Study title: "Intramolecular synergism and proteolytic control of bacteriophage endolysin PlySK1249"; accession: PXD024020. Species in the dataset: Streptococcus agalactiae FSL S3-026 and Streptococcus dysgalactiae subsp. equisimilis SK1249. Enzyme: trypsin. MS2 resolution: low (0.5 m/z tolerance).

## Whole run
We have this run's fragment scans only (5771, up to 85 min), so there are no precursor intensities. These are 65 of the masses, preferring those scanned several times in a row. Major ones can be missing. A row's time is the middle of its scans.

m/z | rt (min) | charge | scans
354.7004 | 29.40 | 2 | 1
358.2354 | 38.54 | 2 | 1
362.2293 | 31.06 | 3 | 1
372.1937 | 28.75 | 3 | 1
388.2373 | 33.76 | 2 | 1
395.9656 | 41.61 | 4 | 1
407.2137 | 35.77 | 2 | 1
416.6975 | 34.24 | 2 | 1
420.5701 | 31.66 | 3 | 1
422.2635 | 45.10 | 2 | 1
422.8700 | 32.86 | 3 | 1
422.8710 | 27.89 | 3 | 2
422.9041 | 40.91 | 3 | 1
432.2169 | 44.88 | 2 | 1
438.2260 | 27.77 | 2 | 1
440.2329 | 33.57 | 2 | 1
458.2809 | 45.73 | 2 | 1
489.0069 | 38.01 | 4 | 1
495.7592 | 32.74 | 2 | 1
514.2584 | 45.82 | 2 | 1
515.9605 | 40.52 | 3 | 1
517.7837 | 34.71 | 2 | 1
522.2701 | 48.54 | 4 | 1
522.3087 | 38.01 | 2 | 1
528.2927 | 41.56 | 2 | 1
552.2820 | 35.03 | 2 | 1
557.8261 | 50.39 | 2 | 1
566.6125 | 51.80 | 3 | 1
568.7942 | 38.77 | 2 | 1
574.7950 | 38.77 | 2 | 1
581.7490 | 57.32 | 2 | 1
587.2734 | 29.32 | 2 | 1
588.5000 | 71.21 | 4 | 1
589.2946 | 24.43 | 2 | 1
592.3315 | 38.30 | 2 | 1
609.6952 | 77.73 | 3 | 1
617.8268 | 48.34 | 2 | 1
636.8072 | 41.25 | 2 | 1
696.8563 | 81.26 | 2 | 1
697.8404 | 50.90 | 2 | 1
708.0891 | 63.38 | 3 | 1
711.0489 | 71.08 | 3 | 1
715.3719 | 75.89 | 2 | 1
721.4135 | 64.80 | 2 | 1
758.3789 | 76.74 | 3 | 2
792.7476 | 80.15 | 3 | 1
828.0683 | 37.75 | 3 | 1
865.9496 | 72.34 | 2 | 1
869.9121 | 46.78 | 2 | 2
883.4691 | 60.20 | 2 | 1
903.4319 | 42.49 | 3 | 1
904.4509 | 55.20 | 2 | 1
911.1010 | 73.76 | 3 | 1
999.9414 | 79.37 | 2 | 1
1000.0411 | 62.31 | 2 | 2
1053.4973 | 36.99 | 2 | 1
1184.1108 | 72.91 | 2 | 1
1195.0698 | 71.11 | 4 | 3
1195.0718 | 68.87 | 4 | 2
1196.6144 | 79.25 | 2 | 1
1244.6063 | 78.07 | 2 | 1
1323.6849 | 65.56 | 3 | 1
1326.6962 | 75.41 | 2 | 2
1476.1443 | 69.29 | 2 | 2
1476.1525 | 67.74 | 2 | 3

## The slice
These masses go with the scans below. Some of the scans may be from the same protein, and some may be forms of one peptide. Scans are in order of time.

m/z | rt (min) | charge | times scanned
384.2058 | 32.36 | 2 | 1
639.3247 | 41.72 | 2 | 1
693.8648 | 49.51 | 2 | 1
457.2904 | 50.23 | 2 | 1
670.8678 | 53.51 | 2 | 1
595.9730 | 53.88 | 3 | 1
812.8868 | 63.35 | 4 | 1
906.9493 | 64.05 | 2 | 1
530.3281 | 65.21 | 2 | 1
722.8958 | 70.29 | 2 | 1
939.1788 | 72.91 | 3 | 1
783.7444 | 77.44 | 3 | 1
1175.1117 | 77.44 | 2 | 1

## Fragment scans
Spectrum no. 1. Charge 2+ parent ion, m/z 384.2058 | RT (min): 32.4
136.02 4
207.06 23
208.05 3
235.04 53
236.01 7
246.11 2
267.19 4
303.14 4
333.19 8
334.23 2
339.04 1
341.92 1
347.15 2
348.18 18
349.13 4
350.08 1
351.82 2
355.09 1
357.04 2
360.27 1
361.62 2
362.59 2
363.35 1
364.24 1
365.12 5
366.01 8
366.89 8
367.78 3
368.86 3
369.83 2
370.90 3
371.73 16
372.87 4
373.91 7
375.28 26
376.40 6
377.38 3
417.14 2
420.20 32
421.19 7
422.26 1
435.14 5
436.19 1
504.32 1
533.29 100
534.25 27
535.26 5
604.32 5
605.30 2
Matches:
1. YALSSAR (secure, 99%)
Fragment annotation: {"a2": 207.06, "b2": 235.04, "y5^2": 267.19, "y3": 333.19, "b3": 348.18, "precursor-H2O^2": 375.28, "y4": 420.20, "y4 iso1": 421.19, "b4": 435.14, "b4 iso1": 436.19, "y5": 533.29, "y5 iso1": 534.25, "y6": 604.32, "y6 iso1": 605.30}

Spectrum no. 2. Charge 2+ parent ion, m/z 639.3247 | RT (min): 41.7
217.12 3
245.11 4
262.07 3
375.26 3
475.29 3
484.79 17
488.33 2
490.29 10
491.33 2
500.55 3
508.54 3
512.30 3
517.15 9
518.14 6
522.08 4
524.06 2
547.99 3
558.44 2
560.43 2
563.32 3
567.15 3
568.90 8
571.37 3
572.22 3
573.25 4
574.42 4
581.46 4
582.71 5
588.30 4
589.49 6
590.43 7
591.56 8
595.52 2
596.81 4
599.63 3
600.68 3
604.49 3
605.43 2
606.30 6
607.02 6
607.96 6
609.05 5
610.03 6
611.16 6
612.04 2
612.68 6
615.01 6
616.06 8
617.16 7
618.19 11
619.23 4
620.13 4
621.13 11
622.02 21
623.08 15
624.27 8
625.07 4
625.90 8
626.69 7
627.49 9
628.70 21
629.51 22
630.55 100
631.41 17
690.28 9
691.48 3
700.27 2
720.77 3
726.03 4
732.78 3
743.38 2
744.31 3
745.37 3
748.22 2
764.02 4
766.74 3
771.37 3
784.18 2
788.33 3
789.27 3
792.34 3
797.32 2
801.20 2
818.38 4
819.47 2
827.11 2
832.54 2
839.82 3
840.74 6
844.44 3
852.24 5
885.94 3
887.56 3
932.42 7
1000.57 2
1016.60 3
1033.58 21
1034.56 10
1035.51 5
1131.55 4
Matches:
1. LMTNQTVDLDK (secure, 99%)
Fragment annotation: {"a2": 217.12, "y2": 262.07, "y3": 375.26, "y4": 490.29, "y4 iso1": 491.33, "y9^2": 517.15, "b5": 588.30, "precursor-H2O^2": 630.55, "y6": 690.28, "b7-NH3": 771.37, "b7": 788.33, "y7": 818.38, "y7 iso1": 819.47, "y8": 932.42, "y9": 1033.58, "y9 iso1": 1034.56, "b10": 1131.55}

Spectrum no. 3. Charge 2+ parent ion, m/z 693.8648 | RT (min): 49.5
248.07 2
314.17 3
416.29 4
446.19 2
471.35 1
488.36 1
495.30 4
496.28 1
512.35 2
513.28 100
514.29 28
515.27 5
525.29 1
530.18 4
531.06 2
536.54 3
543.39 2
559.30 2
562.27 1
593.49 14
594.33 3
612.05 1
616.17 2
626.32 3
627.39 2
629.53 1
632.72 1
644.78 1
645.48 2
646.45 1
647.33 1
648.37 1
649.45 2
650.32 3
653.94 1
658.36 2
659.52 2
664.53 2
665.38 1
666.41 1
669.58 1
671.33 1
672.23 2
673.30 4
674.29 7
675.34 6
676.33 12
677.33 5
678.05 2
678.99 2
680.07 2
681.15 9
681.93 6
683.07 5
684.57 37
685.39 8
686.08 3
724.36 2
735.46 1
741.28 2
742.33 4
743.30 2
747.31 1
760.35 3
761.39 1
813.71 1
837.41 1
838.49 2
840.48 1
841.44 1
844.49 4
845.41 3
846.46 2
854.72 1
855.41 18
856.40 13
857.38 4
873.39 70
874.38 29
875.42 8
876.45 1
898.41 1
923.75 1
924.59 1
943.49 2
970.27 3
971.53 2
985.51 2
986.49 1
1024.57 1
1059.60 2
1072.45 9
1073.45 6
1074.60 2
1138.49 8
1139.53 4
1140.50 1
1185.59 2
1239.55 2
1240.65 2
Matches: no peptide assigned

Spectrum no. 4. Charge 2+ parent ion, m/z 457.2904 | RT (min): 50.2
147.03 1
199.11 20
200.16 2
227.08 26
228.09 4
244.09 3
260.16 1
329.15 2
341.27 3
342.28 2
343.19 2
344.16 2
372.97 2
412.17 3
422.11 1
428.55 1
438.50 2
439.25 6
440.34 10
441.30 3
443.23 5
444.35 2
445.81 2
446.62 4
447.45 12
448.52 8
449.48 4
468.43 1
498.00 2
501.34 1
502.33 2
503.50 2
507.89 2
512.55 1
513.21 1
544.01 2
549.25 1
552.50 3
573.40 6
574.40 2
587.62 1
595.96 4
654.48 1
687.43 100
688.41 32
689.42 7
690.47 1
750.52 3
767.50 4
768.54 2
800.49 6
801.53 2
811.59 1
Matches:
1. ILNAELLK (secure, 99%)
Fragment annotation: {"a2": 199.11, "b2": 227.08, "b3": 341.27, "b4": 412.17, "y4": 502.33, "y5": 573.40, "y5 iso1": 574.40, "y6": 687.43, "y6 iso1": 688.41, "b7-NH3": 750.52, "b7": 767.50, "b7 iso1": 768.54, "y7": 800.49, "y7 iso1": 801.53}

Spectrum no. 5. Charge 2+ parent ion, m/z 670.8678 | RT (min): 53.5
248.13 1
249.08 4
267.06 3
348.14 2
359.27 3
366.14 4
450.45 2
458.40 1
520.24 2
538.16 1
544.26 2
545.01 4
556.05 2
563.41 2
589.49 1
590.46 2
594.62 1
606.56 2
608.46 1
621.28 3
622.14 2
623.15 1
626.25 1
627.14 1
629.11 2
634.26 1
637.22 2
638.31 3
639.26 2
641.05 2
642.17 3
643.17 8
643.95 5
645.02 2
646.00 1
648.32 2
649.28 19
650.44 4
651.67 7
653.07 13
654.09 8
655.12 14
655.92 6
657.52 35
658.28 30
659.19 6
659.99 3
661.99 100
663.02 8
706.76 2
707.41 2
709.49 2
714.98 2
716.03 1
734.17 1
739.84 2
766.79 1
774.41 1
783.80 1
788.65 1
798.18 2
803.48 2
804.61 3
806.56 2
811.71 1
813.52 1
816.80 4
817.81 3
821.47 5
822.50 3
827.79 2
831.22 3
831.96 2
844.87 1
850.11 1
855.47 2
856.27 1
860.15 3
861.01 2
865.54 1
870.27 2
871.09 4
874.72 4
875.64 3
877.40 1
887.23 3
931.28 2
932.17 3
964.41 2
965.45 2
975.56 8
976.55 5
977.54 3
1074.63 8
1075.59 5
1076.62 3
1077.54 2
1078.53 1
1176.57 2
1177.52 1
Matches:
1. EHVGDTLMVIVK (secure, 99%)
Fragment annotation: {"b2-H2O": 249.08, "b2": 267.06, "y3": 359.27, "b3": 366.14, "b5-H2O": 520.24, "b6-H2O": 621.28, "precursor-H2O^2": 661.99, "y7": 803.48, "y9": 975.56, "y9 iso1": 976.55, "y10": 1074.63, "y10 iso1": 1075.59}

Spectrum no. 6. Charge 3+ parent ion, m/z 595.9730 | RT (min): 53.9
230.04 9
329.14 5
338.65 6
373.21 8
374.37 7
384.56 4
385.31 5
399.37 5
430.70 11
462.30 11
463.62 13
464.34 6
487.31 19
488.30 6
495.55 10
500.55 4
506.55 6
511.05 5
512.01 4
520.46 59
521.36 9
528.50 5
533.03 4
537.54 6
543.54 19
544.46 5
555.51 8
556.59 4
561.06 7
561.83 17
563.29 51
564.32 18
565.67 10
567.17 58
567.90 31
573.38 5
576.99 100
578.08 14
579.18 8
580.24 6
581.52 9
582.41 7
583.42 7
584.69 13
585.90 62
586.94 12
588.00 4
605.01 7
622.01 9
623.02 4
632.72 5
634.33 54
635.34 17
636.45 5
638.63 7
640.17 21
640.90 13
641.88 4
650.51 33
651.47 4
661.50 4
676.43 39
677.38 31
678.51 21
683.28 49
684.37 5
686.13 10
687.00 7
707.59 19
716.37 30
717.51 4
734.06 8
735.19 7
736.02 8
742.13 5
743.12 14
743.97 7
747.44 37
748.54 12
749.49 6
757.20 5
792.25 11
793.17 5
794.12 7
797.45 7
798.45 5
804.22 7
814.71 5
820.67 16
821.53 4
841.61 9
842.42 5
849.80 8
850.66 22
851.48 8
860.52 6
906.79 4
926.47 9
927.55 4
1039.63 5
Matches:
1. TTGHTEAVEIIFNPEK (secure, 99%)
Fragment annotation: {"y3": 373.21, "b9^2": 463.62, "y4": 487.31, "y4 iso1": 488.30, "y8^2": 495.55, "b10^2": 520.46, "b11-H2O^2": 567.90, "b11^2": 576.99, "y5": 634.33, "y5 iso1": 635.34, "b12^2": 650.51, "b13^2": 707.59, "y6": 747.44, "y6 iso1": 748.54, "y14^2": 792.25, "b8": 797.45, "b8 iso1": 798.45, "b15^2": 820.67, "y7": 860.52, "b9": 926.47, "b9 iso1": 927.55, "b10": 1039.63}

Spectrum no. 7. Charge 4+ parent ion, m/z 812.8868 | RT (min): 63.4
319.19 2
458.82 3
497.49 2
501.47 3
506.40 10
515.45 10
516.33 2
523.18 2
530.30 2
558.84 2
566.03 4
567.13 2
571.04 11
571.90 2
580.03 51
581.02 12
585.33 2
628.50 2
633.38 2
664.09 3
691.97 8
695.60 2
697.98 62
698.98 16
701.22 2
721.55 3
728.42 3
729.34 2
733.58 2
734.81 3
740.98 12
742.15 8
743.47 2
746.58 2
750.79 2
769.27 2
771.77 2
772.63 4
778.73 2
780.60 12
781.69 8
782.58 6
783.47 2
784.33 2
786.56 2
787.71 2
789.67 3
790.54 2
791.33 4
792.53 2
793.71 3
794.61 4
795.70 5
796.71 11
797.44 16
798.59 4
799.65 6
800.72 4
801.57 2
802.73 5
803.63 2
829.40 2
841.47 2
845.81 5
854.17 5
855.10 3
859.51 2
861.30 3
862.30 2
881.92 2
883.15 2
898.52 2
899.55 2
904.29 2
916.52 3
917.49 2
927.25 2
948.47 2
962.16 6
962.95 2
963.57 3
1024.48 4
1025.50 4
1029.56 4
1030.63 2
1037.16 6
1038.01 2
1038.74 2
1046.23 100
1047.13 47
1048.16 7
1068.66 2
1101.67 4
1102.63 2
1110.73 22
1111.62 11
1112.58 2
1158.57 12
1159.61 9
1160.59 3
Matches:
1. FDRPIVTSIEPADTFYPAEDYHQAFYR (secure, 99%)
Fragment annotation: {"b9-H2O^2": 506.40, "b9^2": 515.45, "b10-H2O^2": 571.04, "b10^2": 580.03, "y17^3": 697.98, "b13^2": 721.55, "b6": 728.42, "b6 iso1": 729.34, "y18^3": 740.98, "y12^2": 780.60, "b8": 916.52, "b8 iso1": 917.49, "y15^2": 962.16, "b9": 1029.56, "b9 iso1": 1030.63, "y17^2": 1046.23, "y18^2": 1110.73, "b10": 1158.57, "b10 iso1": 1159.61}

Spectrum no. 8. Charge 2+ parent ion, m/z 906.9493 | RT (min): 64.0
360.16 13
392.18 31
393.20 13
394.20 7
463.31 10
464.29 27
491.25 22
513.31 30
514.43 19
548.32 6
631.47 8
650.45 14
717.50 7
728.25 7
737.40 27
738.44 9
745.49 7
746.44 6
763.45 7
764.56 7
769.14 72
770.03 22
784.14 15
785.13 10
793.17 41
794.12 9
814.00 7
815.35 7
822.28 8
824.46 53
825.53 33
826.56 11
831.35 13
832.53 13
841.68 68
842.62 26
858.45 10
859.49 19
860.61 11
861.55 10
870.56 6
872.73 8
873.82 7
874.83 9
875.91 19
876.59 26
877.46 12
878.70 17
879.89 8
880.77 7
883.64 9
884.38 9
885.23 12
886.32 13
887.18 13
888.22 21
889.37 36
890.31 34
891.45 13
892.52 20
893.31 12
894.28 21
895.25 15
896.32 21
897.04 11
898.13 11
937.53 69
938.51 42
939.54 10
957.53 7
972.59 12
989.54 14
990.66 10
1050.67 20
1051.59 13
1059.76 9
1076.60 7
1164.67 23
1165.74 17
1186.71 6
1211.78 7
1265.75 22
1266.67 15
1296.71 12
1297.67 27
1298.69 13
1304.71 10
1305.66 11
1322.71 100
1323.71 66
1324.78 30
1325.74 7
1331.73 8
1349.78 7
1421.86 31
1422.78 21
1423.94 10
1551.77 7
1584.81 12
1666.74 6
Matches:
1. MPYVGTNILSSSVAMDK (secure, 99%)
Fragment annotation: {"b3": 392.18, "y3": 393.20, "a4": 463.31, "y4": 464.29, "b4": 491.25, "b5": 548.32, "b6-H2O": 631.47, "y6": 650.45, "y7": 737.40, "y7 iso1": 738.44, "b7-H2O": 745.49, "b7": 763.45, "y15^2": 793.17, "y8": 824.46, "y8 iso1": 825.53, "y16^2": 841.68, "b8-H2O": 858.45, "b8-NH3": 859.49, "b8-NH3 iso1": 860.61, "b8": 876.59, "b8 iso1": 877.46, "y9": 937.53, "y9 iso1": 938.51, "b9-NH3": 972.59, "b9": 989.54, "b9 iso1": 990.66, "y10": 1050.67, "y10 iso1": 1051.59, "b10": 1076.60, "y11": 1164.67, "y11 iso1": 1165.74, "y12": 1265.75, "y12 iso1": 1266.67, "y13-H2O": 1304.71, "y13-NH3": 1305.66, "y13": 1322.71, "y13 iso1": 1323.71, "b13-H2O": 1331.73, "b13": 1349.78, "y14": 1421.86, "y14 iso1": 1422.78, "b15": 1551.77, "y15": 1584.81, "b16": 1666.74}

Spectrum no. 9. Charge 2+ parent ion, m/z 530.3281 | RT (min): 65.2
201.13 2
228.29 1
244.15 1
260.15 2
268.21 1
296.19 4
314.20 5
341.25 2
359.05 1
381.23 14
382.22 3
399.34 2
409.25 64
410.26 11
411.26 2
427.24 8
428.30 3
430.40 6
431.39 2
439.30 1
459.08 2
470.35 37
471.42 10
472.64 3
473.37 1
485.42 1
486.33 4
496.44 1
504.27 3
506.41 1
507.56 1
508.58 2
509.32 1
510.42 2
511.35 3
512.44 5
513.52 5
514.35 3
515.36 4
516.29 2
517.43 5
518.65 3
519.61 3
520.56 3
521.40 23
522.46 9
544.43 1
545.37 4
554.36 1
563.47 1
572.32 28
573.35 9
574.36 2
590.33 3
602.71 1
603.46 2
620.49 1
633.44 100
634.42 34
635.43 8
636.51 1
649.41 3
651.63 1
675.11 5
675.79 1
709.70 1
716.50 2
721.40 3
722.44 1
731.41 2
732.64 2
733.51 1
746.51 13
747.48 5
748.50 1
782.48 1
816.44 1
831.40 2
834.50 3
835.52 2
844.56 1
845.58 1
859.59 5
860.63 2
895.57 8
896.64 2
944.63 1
Matches:
1. EALLYPILK (secure, 99%)
Fragment annotation: {"b2": 201.13, "y2": 260.15, "b3-H2O": 296.19, "b3": 314.20, "b4-H2O": 409.25, "b4-H2O iso1": 410.26, "b4": 427.24, "b4 iso1": 428.30, "y7^2": 430.40, "y4": 470.35, "y4 iso1": 471.42, "precursor-H2O^2": 521.40, "b5-H2O": 572.32, "b5-H2O iso1": 573.35, "b5": 590.33, "y5": 633.44, "y5 iso1": 634.42, "y6": 746.51, "y6 iso1": 747.48, "y7": 859.59, "y7 iso1": 860.63, "b8-H2O": 895.57, "b8-H2O iso1": 896.64}

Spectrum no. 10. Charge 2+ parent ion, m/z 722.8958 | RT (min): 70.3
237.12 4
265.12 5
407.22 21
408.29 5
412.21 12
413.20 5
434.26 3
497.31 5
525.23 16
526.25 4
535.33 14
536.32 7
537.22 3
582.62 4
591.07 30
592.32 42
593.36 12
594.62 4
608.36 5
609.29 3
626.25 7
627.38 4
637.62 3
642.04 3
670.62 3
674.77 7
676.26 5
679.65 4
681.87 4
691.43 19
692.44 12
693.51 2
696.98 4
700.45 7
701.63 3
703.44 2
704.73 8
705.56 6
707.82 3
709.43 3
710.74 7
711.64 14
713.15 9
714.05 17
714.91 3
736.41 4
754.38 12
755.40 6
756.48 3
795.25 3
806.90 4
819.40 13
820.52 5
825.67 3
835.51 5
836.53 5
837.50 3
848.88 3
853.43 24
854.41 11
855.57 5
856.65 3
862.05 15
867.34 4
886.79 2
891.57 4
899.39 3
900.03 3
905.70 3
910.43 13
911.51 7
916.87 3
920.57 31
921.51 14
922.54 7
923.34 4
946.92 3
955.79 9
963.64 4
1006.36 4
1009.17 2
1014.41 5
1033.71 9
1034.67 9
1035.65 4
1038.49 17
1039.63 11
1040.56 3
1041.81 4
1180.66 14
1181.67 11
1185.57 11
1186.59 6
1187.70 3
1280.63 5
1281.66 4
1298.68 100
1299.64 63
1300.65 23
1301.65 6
Matches:
1. TYFITQVGQFIK (secure, 99%)
Fragment annotation: {"a2": 237.12, "b2": 265.12, "y3": 407.22, "y3 iso1": 408.29, "b3": 412.21, "a4": 497.31, "b4": 525.23, "b4 iso1": 526.25, "y4": 535.33, "y4 iso1": 536.32, "y10^2": 591.07, "y5": 592.32, "y5 iso1": 593.36, "b5-H2O": 608.36, "b5": 626.25, "y6": 691.43, "precursor-H2O^2": 714.05, "b6-H2O": 736.41, "b6": 754.38, "b6 iso1": 755.40, "y7": 819.40, "y7 iso1": 820.52, "b7-H2O": 835.51, "b7": 853.43, "b7 iso1": 854.41, "b8": 910.43, "b8 iso1": 911.51, "y8": 920.57, "y8 iso1": 921.51, "y9": 1033.71, "b9": 1038.49, "b9 iso1": 1039.63, "y10": 1180.66, "y10 iso1": 1181.67, "b10": 1185.57, "b10 iso1": 1186.59, "b11-H2O": 1280.63, "b11": 1298.68, "b11 iso1": 1299.64}

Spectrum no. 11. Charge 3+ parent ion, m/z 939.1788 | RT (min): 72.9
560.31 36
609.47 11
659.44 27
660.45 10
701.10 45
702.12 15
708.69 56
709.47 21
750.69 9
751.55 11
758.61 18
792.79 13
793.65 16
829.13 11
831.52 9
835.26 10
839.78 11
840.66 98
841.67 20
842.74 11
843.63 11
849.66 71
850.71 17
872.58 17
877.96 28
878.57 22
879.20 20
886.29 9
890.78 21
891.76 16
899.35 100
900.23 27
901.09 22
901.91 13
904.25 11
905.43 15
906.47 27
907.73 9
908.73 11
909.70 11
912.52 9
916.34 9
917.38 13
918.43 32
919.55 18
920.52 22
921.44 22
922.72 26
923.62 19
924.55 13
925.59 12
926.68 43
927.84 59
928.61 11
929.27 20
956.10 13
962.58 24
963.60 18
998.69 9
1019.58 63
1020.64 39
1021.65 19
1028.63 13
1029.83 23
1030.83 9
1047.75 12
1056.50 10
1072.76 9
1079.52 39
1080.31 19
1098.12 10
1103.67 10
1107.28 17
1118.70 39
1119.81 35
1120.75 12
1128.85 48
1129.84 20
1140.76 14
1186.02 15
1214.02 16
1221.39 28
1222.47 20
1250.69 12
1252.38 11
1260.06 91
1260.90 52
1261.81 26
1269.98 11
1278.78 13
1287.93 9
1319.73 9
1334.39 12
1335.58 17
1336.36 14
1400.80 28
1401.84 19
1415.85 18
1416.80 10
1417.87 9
Matches:
1. LALPNGQLVEHIDPSIVGGFVVNANNK (secure, 99%)
Fragment annotation: {"y5": 560.31, "y6": 659.44, "y6 iso1": 660.45, "b13^2": 701.10, "y14^2": 708.69, "y7": 758.61, "b16^2": 849.66, "b17^2": 899.35, "y8": 905.43, "b18^2": 927.84, "y9": 962.58, "y9 iso1": 963.60, "y10": 1019.58, "y10 iso1": 1020.64, "b20^2": 1029.83, "b21^2": 1079.52, "y11": 1118.70, "b22^2": 1128.85, "b24^2": 1221.39, "y24^2": 1260.06, "b13": 1400.80, "b13 iso1": 1401.84, "y14": 1415.85, "y14 iso1": 1416.80}

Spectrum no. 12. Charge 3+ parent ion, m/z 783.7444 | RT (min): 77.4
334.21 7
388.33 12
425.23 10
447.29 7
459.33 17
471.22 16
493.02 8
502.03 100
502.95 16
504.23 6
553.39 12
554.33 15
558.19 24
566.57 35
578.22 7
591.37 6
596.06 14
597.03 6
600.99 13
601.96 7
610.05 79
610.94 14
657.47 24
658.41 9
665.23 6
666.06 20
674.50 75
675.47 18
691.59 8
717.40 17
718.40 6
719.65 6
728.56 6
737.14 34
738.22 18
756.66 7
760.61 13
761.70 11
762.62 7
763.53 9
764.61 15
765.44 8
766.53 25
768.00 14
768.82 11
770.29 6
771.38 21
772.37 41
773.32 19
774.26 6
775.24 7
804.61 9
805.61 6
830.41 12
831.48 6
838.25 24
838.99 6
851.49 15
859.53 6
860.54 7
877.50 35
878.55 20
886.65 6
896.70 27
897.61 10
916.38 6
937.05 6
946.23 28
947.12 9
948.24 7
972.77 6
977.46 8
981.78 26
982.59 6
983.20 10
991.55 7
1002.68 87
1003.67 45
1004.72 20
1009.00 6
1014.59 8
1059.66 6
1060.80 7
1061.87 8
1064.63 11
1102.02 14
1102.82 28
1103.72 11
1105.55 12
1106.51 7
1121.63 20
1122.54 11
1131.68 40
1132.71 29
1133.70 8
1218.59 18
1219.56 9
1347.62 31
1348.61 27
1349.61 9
Matches:
1. EGFEDSLVNNIEPTFVVAQIK (probable, 90%)
Fragment annotation: {"b3": 334.21, "y3": 388.33, "y4": 459.33, "y9^2": 502.03, "b10^2": 553.39, "y10^2": 566.57, "b5": 578.22, "b11-H2O^2": 600.99, "b11^2": 610.05, "y6": 657.47, "y6 iso1": 658.41, "b6": 665.23, "b12^2": 674.50, "y13^2": 737.14, "b14-H2O^2": 764.61, "y7": 804.61, "y7 iso1": 805.61, "b8": 877.50, "b8 iso1": 878.55, "y16^2": 886.65, "b16^2": 896.70, "b17-H2O^2": 937.05, "b17^2": 946.23, "b18^2": 981.78, "b9": 991.55, "y9": 1002.68, "y9 iso1": 1003.67, "b10": 1105.55, "b10 iso1": 1106.51, "y10": 1131.68, "y10 iso1": 1132.71, "b11": 1218.59, "b11 iso1": 1219.56, "b12": 1347.62, "b12 iso1": 1348.61}

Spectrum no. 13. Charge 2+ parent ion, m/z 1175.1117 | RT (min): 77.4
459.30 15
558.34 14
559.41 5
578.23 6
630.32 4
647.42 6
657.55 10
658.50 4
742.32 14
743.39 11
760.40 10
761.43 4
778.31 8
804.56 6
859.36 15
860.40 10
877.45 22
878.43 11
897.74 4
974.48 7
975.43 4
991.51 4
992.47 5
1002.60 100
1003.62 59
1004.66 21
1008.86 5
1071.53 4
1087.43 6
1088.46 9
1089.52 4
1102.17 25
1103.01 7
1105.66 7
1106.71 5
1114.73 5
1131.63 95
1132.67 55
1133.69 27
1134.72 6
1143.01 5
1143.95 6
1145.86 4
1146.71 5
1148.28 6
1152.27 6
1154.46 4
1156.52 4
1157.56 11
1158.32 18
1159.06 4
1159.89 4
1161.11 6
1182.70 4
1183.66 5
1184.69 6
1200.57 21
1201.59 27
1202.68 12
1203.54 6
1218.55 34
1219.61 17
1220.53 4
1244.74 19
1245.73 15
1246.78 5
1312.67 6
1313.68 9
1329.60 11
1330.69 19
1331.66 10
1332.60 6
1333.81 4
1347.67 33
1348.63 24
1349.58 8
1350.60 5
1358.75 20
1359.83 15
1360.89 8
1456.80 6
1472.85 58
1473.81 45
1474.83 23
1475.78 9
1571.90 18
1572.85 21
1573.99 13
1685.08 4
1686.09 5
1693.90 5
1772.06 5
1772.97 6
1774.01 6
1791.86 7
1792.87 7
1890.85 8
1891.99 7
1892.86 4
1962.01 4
Same neutral mass as scan 12, in a different charge state and at about the same time. Recurring here: that scan's b9, b11, b12, y4, y6, y7, y9 and y10.
Matches:
1. EGFEDSLVNNIEPTFVVAQIK (secure, 99%)
Fragment annotation: {"y4": 459.30, "y5": 558.34, "y5 iso1": 559.41, "b5": 578.23, "y6": 657.55, "y6 iso1": 658.50, "b7-H2O": 760.40, "b7-H2O iso1": 761.43, "b7": 778.31, "y7": 804.56, "b8-H2O": 859.36, "b8-H2O iso1": 860.40, "b8": 877.45, "b8 iso1": 878.43, "b9-NH3": 974.48, "b9-NH3 iso1": 975.43, "b9": 991.51, "y9": 1002.60, "y9 iso1": 1003.62, "b10-H2O": 1087.43, "b10-NH3": 1088.46, "b10-NH3 iso1": 1089.52, "y10": 1131.63, "y10 iso1": 1132.67, "b11-H2O": 1200.57, "b11-NH3": 1201.59, "b11-NH3 iso1": 1202.68, "b11": 1218.55, "b11 iso1": 1219.61, "y11": 1244.74, "y11 iso1": 1245.73, "b12-H2O": 1329.60, "b12-NH3": 1330.69, "b12-NH3 iso1": 1331.66, "b12": 1347.67, "b12 iso1": 1348.63, "y12": 1358.75, "y12 iso1": 1359.83, "y13": 1472.85, "y13 iso1": 1473.81, "y14": 1571.90, "y14 iso1": 1572.85, "y15": 1685.08, "y15 iso1": 1686.09, "y16": 1772.06, "y16 iso1": 1772.97, "b16": 1791.86, "b16 iso1": 1792.87, "b17": 1890.85, "b17 iso1": 1891.99, "b18": 1962.01}

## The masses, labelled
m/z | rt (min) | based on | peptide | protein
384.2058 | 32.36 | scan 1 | YALSSAR | msrA
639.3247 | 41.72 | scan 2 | LMTNQTVDLDK | ddl
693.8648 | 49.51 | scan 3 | unknown | -
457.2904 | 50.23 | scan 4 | ILNAELLK | tRNA-binding protein (A0A0H1YS58)
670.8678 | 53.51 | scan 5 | EHVGDTLMVIVK | tRNA-binding protein (A0A0H1YS58)
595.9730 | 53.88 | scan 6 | TTGHTEAVEIIFNPEK | msrA
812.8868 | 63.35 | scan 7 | FDRPIVTSIEPADTFYPAEDYHQAFYR | msrA
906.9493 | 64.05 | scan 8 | MPYVGTNILSSSVAMDK | ddl
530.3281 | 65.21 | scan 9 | EALLYPILK | atpH
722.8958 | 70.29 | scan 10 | TYFITQVGQFIK | ddl
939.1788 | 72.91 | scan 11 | LALPNGQLVEHIDPSIVGGFVVNANNK | atpH
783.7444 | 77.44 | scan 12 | EGFEDSLVNNIEPTFVVAQIK | tRNA-binding protein (A0A0H1YS58)
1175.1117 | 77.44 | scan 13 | EGFEDSLVNNIEPTFVVAQIK | tRNA-binding protein (A0A0H1YS58)

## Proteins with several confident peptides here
- Scans 1, 6 and 7: 3 peptides of Peptide methionine sulfoxide reductase MsrA (msrA, Q8E434). These scans cover residues 48-63, 121-147 and 153-159 of its 169 residues.
- Scans 2, 8 and 10: 3 peptides of D-alanine--D-alanine ligase (ddl, Q8E640). These scans cover residues 40-51, 65-75 and 112-128 of its 348 residues.
- Scans 4, 5, 12 and 13: 3 peptides of tRNA-binding protein (WA04_11860, A0A0H1YS58). These scans cover residues 8-19 and 74-102 of its 208 residues.
- Scans 9 and 11: 2 peptides of ATP synthase subunit delta (atpH, Q8E5V1). These scans cover residues 87-95 and 134-160 of its 178 residues.